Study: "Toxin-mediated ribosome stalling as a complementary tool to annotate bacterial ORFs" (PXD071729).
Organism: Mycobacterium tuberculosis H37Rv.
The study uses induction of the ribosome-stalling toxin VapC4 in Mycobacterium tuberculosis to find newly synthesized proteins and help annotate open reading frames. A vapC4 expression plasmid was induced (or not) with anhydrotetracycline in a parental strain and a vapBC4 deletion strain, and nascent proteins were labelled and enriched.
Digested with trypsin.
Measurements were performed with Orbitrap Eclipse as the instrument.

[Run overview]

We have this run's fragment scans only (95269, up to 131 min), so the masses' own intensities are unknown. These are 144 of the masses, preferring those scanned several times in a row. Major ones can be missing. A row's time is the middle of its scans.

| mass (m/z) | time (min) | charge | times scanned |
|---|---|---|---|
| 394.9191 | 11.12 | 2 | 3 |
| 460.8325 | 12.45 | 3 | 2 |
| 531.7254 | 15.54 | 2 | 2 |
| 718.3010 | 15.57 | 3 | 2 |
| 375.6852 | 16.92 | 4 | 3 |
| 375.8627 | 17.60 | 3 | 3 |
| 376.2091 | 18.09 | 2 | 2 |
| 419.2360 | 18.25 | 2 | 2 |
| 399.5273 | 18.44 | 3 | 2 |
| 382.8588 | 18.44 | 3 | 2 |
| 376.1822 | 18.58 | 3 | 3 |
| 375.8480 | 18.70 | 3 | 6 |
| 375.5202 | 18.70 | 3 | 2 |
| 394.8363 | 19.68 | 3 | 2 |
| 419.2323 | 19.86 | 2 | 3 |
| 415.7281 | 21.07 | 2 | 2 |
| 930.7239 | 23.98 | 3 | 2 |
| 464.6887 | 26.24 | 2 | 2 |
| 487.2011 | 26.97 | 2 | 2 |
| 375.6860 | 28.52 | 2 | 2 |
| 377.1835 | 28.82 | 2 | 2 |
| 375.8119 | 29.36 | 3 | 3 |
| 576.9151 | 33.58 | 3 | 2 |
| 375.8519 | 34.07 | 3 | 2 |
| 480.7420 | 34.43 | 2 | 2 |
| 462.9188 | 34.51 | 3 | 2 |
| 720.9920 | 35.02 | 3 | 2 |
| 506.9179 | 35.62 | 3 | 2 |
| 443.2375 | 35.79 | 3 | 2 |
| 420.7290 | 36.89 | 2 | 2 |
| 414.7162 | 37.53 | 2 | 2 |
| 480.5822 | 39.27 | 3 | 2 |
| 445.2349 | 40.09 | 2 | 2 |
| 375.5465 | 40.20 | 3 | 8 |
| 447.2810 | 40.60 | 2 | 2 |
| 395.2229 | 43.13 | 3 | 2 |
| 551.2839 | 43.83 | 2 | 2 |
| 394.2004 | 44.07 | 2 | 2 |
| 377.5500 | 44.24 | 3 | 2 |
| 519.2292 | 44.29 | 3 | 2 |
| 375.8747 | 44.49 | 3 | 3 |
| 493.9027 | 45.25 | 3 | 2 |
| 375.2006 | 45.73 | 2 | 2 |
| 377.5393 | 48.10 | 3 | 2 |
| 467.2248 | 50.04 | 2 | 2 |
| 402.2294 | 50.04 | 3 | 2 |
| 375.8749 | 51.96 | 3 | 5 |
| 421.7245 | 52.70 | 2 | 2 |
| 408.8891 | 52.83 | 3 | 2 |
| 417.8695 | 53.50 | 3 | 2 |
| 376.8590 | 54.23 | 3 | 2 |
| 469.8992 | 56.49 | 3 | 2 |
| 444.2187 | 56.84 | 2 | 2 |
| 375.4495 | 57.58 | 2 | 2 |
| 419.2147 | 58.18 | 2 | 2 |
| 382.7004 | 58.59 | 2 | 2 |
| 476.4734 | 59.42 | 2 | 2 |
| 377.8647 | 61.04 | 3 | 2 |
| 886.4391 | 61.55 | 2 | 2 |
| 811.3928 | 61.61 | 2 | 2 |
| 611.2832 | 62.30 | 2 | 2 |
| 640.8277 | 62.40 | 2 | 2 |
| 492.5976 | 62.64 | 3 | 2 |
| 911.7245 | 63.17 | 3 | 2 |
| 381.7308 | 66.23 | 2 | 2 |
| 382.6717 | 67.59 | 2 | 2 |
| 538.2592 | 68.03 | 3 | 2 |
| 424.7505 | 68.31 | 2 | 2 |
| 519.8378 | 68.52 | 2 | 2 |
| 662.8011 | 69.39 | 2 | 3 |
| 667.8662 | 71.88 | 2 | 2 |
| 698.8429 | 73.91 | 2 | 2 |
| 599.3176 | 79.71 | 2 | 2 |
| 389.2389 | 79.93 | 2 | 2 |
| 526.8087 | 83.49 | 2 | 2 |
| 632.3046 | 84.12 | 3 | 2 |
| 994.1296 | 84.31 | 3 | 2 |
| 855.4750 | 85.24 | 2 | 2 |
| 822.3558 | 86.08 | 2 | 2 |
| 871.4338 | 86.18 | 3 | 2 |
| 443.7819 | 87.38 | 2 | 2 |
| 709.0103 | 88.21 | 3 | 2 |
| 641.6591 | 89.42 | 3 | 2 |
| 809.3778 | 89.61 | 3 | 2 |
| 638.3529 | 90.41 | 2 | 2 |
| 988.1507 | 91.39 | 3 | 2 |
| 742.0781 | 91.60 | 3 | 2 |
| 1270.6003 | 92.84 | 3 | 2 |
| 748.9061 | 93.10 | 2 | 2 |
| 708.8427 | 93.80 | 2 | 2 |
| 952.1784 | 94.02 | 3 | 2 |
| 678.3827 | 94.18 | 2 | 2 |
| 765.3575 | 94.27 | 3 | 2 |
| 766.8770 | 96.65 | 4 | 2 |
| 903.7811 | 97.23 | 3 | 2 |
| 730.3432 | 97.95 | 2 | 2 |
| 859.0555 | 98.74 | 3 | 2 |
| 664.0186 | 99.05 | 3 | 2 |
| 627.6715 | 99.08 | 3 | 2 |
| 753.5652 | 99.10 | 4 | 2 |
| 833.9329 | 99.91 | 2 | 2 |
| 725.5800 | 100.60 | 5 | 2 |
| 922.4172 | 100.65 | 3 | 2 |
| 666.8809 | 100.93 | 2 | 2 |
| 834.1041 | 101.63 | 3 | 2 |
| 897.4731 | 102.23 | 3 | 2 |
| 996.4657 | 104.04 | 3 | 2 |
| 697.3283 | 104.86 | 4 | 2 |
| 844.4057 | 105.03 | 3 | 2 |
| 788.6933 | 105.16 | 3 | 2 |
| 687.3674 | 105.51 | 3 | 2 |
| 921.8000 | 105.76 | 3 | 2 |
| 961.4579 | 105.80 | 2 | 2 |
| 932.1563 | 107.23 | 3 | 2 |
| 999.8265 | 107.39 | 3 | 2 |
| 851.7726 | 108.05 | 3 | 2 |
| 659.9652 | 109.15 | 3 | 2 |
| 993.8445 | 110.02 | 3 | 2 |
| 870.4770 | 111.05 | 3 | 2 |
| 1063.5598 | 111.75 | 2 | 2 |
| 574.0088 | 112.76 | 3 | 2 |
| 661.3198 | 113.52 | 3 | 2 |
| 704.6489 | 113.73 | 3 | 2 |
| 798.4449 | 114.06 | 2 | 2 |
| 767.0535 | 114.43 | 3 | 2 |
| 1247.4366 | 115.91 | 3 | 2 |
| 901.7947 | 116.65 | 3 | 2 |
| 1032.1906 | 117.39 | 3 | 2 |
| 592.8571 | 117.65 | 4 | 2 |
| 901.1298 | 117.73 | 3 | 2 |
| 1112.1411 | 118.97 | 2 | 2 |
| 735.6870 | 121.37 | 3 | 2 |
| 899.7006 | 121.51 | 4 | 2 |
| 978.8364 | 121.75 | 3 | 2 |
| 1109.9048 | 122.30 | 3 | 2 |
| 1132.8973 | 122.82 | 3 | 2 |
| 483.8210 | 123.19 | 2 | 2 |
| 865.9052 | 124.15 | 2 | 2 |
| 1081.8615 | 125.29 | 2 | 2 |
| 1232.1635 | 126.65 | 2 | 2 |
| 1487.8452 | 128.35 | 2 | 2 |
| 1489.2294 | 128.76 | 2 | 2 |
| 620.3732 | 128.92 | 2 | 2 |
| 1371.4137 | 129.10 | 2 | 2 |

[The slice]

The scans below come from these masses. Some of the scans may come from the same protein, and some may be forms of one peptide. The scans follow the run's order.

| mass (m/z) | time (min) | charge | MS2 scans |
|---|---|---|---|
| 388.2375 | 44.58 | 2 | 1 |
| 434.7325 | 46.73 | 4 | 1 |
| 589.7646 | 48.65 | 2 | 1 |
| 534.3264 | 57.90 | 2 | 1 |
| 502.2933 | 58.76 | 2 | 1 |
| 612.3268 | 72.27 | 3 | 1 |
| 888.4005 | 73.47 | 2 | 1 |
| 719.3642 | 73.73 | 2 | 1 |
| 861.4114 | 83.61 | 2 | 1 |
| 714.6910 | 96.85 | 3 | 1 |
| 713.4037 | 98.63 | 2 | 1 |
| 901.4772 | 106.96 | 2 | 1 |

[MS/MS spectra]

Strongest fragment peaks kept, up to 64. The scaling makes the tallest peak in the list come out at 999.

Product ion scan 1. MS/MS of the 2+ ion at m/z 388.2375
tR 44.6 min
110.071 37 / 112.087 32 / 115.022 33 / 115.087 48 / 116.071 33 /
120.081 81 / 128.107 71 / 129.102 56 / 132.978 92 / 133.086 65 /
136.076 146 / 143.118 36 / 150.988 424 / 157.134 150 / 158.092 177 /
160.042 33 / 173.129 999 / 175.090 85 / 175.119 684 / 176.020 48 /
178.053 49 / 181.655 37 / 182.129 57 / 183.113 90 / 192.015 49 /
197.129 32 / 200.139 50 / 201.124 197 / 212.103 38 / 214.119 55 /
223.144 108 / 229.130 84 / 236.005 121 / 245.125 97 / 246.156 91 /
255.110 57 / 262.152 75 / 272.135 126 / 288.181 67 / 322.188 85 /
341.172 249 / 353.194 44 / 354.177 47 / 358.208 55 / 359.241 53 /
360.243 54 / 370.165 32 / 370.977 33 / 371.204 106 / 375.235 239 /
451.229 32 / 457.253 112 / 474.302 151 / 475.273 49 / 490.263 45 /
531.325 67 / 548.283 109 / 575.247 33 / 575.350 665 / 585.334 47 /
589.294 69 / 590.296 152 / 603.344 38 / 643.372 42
Fragment assignments:
- 175.119: y1
- 262.152: y2
- 375.235: y3
- 474.302: y4
- 575.350: y5
- 288.181: y5++
- 201.124: b2
- 158.092: y1-NH3
- 245.125: y2-NH3
- 358.208: y3-NH3
- 183.113: b2-H2O
- 173.129: a2
- 112.087: R-NH3 immonium
Match: SITVISR
Assignment confidence: strong, 95%
From: Uncharacterized protein Rv3403c (Rv3403c, P9WKZ5)

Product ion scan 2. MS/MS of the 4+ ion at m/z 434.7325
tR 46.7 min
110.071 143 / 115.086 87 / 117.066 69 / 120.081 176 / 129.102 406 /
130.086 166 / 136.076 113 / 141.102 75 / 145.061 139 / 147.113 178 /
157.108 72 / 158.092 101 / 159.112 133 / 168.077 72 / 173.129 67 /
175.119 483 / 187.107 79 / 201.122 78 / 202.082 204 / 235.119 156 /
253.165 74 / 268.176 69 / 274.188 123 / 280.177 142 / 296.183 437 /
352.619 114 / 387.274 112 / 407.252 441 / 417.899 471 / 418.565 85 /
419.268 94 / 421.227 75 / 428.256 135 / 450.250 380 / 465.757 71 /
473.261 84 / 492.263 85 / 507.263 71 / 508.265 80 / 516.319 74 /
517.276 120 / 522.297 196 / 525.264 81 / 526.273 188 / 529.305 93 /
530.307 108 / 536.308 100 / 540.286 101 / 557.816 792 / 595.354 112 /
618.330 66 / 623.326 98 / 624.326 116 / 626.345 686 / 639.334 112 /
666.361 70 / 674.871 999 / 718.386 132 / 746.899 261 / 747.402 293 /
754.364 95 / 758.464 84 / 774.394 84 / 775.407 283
Fragment assignments:
- 175.119: y1
- 274.188: y2
- 387.274: y3
- 516.319: y4
- 774.394: y6
- 465.757: y7++
- 522.297: y8++
- 557.816: y9++
- 626.345: y10++
- 417.899: y10+++
- 674.871: y11++
- 450.250: y11+++
- 718.386: y12++
- 746.899: y13++
- 775.407: y14++
- 517.276: y14+++
- 187.107: b2
- 157.108: y1-H2O
- 158.092: y1-NH3
- 666.361: y11-NH3++
- 159.112: a2
- 117.066: internal-SG-CO
- 145.061: internal-SG
- 202.082: internal-SGG
- 235.119: internal-PH
- 110.071: H immonium
- 747.402: y13++ M+1
Match: VSGGSPHAIREEELVR
Assignment confidence: very strong, 99%
From: N-acetylmuramoyl-L-alanine amidase CwlM (cwlM, L7N653)

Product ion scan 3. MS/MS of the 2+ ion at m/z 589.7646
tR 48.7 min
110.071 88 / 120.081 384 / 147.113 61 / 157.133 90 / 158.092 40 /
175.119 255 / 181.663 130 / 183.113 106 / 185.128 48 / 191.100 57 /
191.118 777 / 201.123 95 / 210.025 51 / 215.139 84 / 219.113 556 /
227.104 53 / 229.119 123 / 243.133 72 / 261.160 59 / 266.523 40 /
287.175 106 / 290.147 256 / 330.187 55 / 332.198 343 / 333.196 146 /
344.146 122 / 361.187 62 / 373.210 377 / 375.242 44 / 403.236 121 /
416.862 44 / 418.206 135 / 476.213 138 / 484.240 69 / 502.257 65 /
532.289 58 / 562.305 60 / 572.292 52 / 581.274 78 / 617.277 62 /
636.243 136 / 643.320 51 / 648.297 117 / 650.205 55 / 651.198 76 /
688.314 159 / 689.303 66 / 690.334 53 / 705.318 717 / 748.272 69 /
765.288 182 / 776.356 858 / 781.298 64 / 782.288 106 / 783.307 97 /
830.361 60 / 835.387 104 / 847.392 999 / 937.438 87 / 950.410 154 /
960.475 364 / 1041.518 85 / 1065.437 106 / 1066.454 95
Fragment assignments:
- 147.113: y1
- 373.210: y3
- 502.257: y4
- 617.277: y5
- 688.314: y6
- 835.387: y7
- 950.410: y8
- 1065.437: y9
- 229.119: b2
- 344.146: b3
- 484.240: y4-H2O
- 201.123: a2
- 120.081: F immonium
Match: LDDFADEPEK
Assignment confidence: very strong, 99%
From: Uncharacterized protein Rv3403c (Rv3403c, P9WKZ5)
Probably mixed in: AFLAAGTEQRD/2 at m/z 589.79, with b2 219.113, y2 290.147, b3 332.198, b4 403.236, y3 418.206, y5 648.297, y6 705.318, y7 776.356, y8 847.392, y9 960.475

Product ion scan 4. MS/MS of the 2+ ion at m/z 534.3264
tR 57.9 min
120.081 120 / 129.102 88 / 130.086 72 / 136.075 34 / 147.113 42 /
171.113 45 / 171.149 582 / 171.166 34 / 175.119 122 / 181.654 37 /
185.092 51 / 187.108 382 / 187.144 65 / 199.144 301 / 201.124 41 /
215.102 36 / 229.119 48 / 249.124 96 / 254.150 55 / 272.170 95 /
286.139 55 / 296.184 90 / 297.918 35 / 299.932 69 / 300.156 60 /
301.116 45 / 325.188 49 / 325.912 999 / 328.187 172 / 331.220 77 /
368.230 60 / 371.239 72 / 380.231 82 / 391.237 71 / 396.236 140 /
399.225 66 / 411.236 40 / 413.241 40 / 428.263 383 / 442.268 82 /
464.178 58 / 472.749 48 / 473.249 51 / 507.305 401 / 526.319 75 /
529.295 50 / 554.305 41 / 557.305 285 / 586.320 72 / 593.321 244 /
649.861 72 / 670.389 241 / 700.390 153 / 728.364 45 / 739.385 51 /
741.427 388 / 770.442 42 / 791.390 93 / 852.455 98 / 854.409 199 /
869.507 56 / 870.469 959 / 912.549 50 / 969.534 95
Fragment assignments:
- 147.113: y1
- 442.268: y4
- 529.295: y5
- 586.320: y6
- 770.442: y8
- 869.507: y9
- 199.144: b2
- 129.102: y1-H2O
- 130.086: y1-NH3
- 328.187: y3-NH3
- 171.149: a2
Match: VVVAIGSPPTK
Assignment confidence: very strong, 99%
From: Uncharacterized protein Rv3403c (Rv3403c, P9WKZ5)
Probably mixed in: VVEALEGPVR/2 at m/z 534.81, with y1 175.119, y3 371.239, b4 399.225, y4 428.263, y5 557.305, y6 670.389, y7 741.427, y8 870.469, y9 969.534

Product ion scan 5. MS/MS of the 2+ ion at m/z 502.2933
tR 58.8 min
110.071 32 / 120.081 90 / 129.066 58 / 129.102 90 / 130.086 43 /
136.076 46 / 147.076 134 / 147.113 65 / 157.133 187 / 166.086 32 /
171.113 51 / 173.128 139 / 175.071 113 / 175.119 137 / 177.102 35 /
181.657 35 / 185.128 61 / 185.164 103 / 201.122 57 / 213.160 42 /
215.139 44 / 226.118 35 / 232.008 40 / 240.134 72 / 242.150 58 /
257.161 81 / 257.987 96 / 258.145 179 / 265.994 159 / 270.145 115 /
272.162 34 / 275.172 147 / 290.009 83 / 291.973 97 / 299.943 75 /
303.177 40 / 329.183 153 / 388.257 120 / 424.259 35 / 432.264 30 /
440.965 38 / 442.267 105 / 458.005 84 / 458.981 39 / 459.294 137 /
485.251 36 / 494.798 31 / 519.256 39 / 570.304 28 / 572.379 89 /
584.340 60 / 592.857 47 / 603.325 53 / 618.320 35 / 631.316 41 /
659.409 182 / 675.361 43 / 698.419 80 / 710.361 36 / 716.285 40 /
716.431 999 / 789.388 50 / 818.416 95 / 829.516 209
Fragment assignments:
- 147.113: y1
- 275.172: y2
- 388.257: y3
- 459.294: y4
- 572.379: y5
- 659.409: y6
- 716.431: y7
- 829.516: y8
- 175.071: b2
- 129.102: y1-H2O
- 130.086: y1-NH3
- 257.161: y2-H2O
- 258.145: y2-NH3
- 442.267: y4-NH3
- 698.419: y7-H2O
- 270.145: b3-H2O
- 147.076: a2
- 157.133: internal-LA-CO
- 171.113: internal-IG
- 173.128: internal-SI-CO
- 185.128: internal-LA
- 201.122: internal-SI
- 242.150: internal-IQ
- 272.162: internal-SLA
- 329.183: internal-GSLA
Match: SSIGSLAIQK
Assignment confidence: very strong, 99%
From: Uncharacterized protein Rv3403c (Rv3403c, P9WKZ5)
Probably mixed in: LRGEFISAAQEAGR/3 at m/z 502.27, with y1 175.119, y3 303.177, b5 603.325, y6 631.316, y8 789.388

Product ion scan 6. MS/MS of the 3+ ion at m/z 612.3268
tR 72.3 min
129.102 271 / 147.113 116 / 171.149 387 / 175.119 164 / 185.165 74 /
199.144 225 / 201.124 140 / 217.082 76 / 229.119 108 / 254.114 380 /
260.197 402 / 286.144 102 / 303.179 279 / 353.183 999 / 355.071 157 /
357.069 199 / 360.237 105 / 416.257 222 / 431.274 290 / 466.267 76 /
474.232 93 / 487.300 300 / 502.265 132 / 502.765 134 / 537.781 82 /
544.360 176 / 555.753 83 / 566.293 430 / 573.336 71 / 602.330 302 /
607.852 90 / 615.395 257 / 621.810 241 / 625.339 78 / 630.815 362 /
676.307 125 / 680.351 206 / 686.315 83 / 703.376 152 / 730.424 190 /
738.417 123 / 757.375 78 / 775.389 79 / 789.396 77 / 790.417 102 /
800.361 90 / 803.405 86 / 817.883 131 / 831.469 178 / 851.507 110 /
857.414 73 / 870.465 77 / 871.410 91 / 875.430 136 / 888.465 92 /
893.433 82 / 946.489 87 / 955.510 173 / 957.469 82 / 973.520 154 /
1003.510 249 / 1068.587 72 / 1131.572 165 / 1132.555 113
Fragment assignments:
- 175.119: y1
- 474.232: y4
- 686.315: y6
- 800.361: y7
- 871.410: y8
- 625.339: b6
- 738.417: b7
- 851.507: b8
Match: DVKPANILIANPDSPDR
Assignment confidence: strong, 90%
From: Serine/threonine-protein kinase PknF (pknF, P9WI75)
Probably mixed in: KVVVTKDETTIVEGAGDTDAIAGR/4 at m/z 612.08, with y3 303.179, y5 487.300, y6 602.330, y7 703.376, y9 875.430

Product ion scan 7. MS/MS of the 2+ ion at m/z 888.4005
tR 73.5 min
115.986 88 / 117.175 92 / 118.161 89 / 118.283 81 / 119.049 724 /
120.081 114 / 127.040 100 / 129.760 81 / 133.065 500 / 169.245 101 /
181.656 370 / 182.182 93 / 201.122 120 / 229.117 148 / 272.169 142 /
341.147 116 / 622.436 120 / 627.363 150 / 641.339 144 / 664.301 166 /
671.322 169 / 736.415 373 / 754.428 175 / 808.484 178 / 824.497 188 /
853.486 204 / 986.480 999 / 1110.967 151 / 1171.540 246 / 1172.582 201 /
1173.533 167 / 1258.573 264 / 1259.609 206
Fragment assignments:
- 671.322: y5
- 986.480: y8
- 1171.540: y10
- 1258.573: y11
- 120.081: F immonium
Match: VDAC(cam)ASGQPFATMTYR with an M+1 precursor
Assignment confidence: moderate, 80%
From: Uncharacterized protein Rv3403c (Rv3403c, P9WKZ5), if the peptide is right

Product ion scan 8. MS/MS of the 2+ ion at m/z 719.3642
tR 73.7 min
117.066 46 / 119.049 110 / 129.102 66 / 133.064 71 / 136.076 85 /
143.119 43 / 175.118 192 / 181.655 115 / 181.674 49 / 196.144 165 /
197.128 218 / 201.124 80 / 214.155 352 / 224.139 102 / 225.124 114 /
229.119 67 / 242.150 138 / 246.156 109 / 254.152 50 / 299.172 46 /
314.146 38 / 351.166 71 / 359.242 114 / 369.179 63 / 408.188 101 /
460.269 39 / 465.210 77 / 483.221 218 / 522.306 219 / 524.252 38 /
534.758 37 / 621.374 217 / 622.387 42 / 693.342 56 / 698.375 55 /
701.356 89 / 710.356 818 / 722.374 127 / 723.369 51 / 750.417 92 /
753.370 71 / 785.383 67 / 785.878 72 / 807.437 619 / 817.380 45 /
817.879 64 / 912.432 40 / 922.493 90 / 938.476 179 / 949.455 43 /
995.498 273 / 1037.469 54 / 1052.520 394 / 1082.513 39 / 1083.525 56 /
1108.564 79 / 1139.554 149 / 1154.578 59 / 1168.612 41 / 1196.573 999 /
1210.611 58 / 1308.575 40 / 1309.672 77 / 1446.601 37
Fragment assignments:
- 175.118: y1
- 246.156: y2
- 359.242: y3
- 522.306: y4
- 621.374: y5
- 750.417: y6
- 807.437: y7
- 938.476: y8
- 995.498: y9
- 1052.520: y10
- 1139.554: y11
- 1196.573: y12
- 1309.672: y13
- 242.150: b2
- 299.172: b3
- 224.139: b2-H2O
- 225.124: b2-NH3
- 369.179: b4-NH3
- 483.221: b6-NH3
- 214.155: a2
- 710.356: prec-H2O++
- 201.124: internal-EV-CO
- 229.119: internal-EV
- 136.076: Y immonium
Match: QLGSGGMGEVYLAR
Assignment confidence: very strong, 99%
From: Serine/threonine-protein kinase PknF (pknF, P9WI75)

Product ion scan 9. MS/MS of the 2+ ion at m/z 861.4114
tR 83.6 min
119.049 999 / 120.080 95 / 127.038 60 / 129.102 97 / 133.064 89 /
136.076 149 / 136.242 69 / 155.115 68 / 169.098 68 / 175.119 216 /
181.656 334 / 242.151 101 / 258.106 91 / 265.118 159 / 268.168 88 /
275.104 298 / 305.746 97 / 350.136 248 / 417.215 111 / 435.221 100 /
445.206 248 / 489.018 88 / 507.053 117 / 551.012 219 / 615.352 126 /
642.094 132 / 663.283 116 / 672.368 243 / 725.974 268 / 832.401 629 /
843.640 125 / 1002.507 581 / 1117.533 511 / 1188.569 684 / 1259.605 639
Fragment assignments:
- 175.119: y1
- 615.352: y5
- 672.368: y6
- 832.401: y7
- 1002.507: y9
- 1117.533: y10
- 1188.569: y11
- 1259.605: y12
- 350.136: b3
- 275.104: b2-H2O
- 445.206: b4-H2O
- 265.118: a2
- 242.151: internal-GLA
- 258.106: internal-AAD
- 136.076: Y immonium
Match: EYGLAADGIC(cam)GPETLR
Assignment confidence: very strong, 99%
From: N-acetylmuramoyl-L-alanine amidase CwlM (cwlM, L7N653)

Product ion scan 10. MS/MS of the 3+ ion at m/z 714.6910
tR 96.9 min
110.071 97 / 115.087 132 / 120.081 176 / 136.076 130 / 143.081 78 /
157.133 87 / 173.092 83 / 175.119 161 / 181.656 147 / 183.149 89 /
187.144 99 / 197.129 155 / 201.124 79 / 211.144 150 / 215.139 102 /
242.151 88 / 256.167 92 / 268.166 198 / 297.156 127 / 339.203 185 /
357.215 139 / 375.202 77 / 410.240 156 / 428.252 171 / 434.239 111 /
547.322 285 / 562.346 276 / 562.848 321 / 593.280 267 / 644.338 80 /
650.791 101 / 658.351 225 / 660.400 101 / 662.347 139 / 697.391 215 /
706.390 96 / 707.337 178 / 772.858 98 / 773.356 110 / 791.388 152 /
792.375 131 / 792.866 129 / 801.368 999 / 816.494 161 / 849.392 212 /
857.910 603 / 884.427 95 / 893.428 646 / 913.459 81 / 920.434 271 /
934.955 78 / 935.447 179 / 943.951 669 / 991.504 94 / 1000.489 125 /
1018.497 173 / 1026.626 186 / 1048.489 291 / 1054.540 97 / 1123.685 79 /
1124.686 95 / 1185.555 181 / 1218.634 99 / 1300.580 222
Fragment assignments:
- 175.119: y1
- 434.239: y4
- 547.322: y5
- 662.347: y6
- 791.388: y7
- 920.434: y8
- 1048.489: y9
- 1185.555: y10
- 593.280: y10++
- 1300.580: y11
- 650.791: y11++
- 707.337: y12++
- 772.858: y13++
- 801.368: y14++
- 857.910: y15++
- 893.428: y16++
- 943.951: y17++
- 1000.489: y18++
- 143.081: b2
- 256.167: b3
- 357.215: b4
- 428.252: b5
- 644.338: y6-H2O
- 849.392: y15-NH3++
- 884.427: y16-H2O++
- 934.955: y17-H2O++
- 935.447: y17-NH3++
- 339.203: b4-H2O
- 410.240: b5-H2O
- 115.087: a2
- 173.092: internal-TA
- 187.144: internal-LT-CO
- 197.129: internal-LT-H2O
- 215.139: internal-LT
- 242.151: internal-ALG
- 110.071: H immonium
- 773.356: y13++ M+1
Match: AALTALGMLDHQEEDLTTGR
Assignment confidence: very strong, 99%
From: N-acetylmuramoyl-L-alanine amidase CwlM (cwlM, L7N653)

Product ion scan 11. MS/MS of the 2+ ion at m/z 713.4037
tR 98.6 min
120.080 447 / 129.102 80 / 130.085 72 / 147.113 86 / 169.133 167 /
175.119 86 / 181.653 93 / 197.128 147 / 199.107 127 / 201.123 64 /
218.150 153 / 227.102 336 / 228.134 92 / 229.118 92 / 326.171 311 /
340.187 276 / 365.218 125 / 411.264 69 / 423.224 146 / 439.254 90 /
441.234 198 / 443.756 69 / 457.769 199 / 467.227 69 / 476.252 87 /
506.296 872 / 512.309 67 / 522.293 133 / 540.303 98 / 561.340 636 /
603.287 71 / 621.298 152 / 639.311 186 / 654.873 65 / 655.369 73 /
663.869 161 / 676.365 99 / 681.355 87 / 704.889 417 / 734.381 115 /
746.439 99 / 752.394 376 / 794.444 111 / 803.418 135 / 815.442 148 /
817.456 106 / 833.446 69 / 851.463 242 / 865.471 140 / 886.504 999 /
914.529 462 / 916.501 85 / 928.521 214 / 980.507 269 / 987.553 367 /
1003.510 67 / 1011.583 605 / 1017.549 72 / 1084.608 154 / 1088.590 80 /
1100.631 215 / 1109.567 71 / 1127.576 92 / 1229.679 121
Fragment assignments:
- 147.113: y1
- 218.150: y2
- 365.218: y3
- 561.340: y5
- 676.365: y6
- 886.504: y8
- 443.756: y8++
- 987.553: y9
- 1100.631: y10
- 1229.679: y11
- 663.869: y12++
- 197.128: b2
- 326.171: b3
- 439.254: b4
- 540.303: b5
- 865.471: b8
- 129.102: y1-H2O
- 130.085: y1-NH3
- 201.123: y2-NH3
- 522.293: b5-H2O
- 169.133: a2
- 512.309: a5
- 704.889: prec-NH3++
- 199.107: internal-TP
- 227.102: internal-PE
- 229.118: internal-LD
- 340.187: internal-PEL
- 423.224: internal-PLDP
- 441.234: internal-PELT
- 120.080: F immonium
Match: VPELTPLDPVFAK
Assignment confidence: very strong, 99%
From: Serine/threonine-protein kinase PknF (pknF, P9WI75)
Probably mixed in: EHTVTAIVEFPPAGTLSGIAK/3 at m/z 713.39, with b4 467.227, b6 639.311, y8 746.439, b7 752.394, b8 851.463, y10 914.529, b9 980.507, y11 1011.583, b10 1127.576

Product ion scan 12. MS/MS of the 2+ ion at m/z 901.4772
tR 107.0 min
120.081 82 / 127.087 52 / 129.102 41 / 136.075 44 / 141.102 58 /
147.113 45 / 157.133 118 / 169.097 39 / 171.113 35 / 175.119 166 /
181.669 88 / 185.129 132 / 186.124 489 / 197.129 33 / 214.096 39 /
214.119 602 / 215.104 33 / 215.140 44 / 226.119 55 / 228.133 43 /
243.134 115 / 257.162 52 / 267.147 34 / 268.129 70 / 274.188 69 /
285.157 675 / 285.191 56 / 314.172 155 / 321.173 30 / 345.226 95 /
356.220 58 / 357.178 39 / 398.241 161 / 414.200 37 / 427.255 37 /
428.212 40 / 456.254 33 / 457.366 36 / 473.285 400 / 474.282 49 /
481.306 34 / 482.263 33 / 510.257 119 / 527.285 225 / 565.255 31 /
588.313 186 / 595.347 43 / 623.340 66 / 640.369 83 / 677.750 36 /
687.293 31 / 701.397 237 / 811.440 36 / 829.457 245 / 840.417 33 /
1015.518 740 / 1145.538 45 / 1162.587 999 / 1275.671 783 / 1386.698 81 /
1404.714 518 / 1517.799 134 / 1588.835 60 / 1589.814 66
Fragment assignments:
- 175.119: y1
- 274.188: y2
- 345.226: y3
- 473.285: y4
- 588.313: y5
- 701.397: y6
- 829.457: y7
- 1015.518: y9
- 1162.587: y10
- 1275.671: y11
- 1404.714: y12
- 1517.799: y13
- 1588.835: y14
- 214.119: b2
- 285.157: b3
- 398.241: b4
- 527.285: b5
- 640.369: b6
- 456.254: y4-NH3
- 811.440: y7-H2O
- 1386.698: y12-H2O
- 267.147: b3-H2O
- 268.129: b3-NH3
- 510.257: b5-NH3
- 623.340: b6-NH3
- 186.124: a2
- 257.162: a3
- 157.133: internal-AL-CO
- 171.113: internal-VA
- 185.129: internal-AL
- 215.140: internal-LE-CO
- 243.134: internal-LE
- 314.172: internal-ALE
- 356.220: internal-LEL
- 357.178: internal-QLD
- 414.200: internal-DQAV
- 427.255: internal-ALEL
- 428.212: internal-DAQL
- 120.081: F immonium
Match: NVALELFDAQLDQAVR
Assignment confidence: very strong, 99%
From: N-acetylmuramoyl-L-alanine amidase CwlM (cwlM, L7N653)

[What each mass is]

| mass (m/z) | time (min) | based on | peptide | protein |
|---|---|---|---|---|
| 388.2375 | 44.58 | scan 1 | SITVISR | Rv3403c |
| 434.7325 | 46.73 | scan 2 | VSGGSPHAIREEELVR | cwlM |
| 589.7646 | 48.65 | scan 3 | LDDFADEPEK | Rv3403c |
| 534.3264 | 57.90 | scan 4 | VVVAIGSPPTK | Rv3403c |
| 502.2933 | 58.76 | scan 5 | SSIGSLAIQK | Rv3403c |
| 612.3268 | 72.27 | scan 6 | DVKPANILIANPDSPDR | pknF |
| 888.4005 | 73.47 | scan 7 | VDAC(cam)ASGQPFATMTYR with an M+1 precursor (uncertain) | Rv3403c, if the peptide is right |
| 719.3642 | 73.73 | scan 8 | QLGSGGMGEVYLAR | pknF |
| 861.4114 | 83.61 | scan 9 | EYGLAADGIC(cam)GPETLR | cwlM |
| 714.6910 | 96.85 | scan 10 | AALTALGMLDHQEEDLTTGR | cwlM |
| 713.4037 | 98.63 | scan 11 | VPELTPLDPVFAK | pknF |
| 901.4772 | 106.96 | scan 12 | NVALELFDAQLDQAVR | cwlM |

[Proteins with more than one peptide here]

- Scans 1, 3, 4 and 5: 4 peptides of Uncharacterized protein Rv3403c (Rv3403c, P9WKZ5). These scans cover residues 69-88, 199-209 and 281-287 of its 533 residues. Scan 7 may belong here too.
- Scans 2, 9, 10 and 12: 4 peptides of N-acetylmuramoyl-L-alanine amidase CwlM (cwlM, L7N653). These scans cover residues 26-61, 143-158 and 167-182 of its 406 residues.
- Scans 6, 8 and 11: 3 peptides of Serine/threonine-protein kinase PknF (pknF, P9WI75). These scans cover residues 17-30, 137-153 and 242-254 of its 476 residues.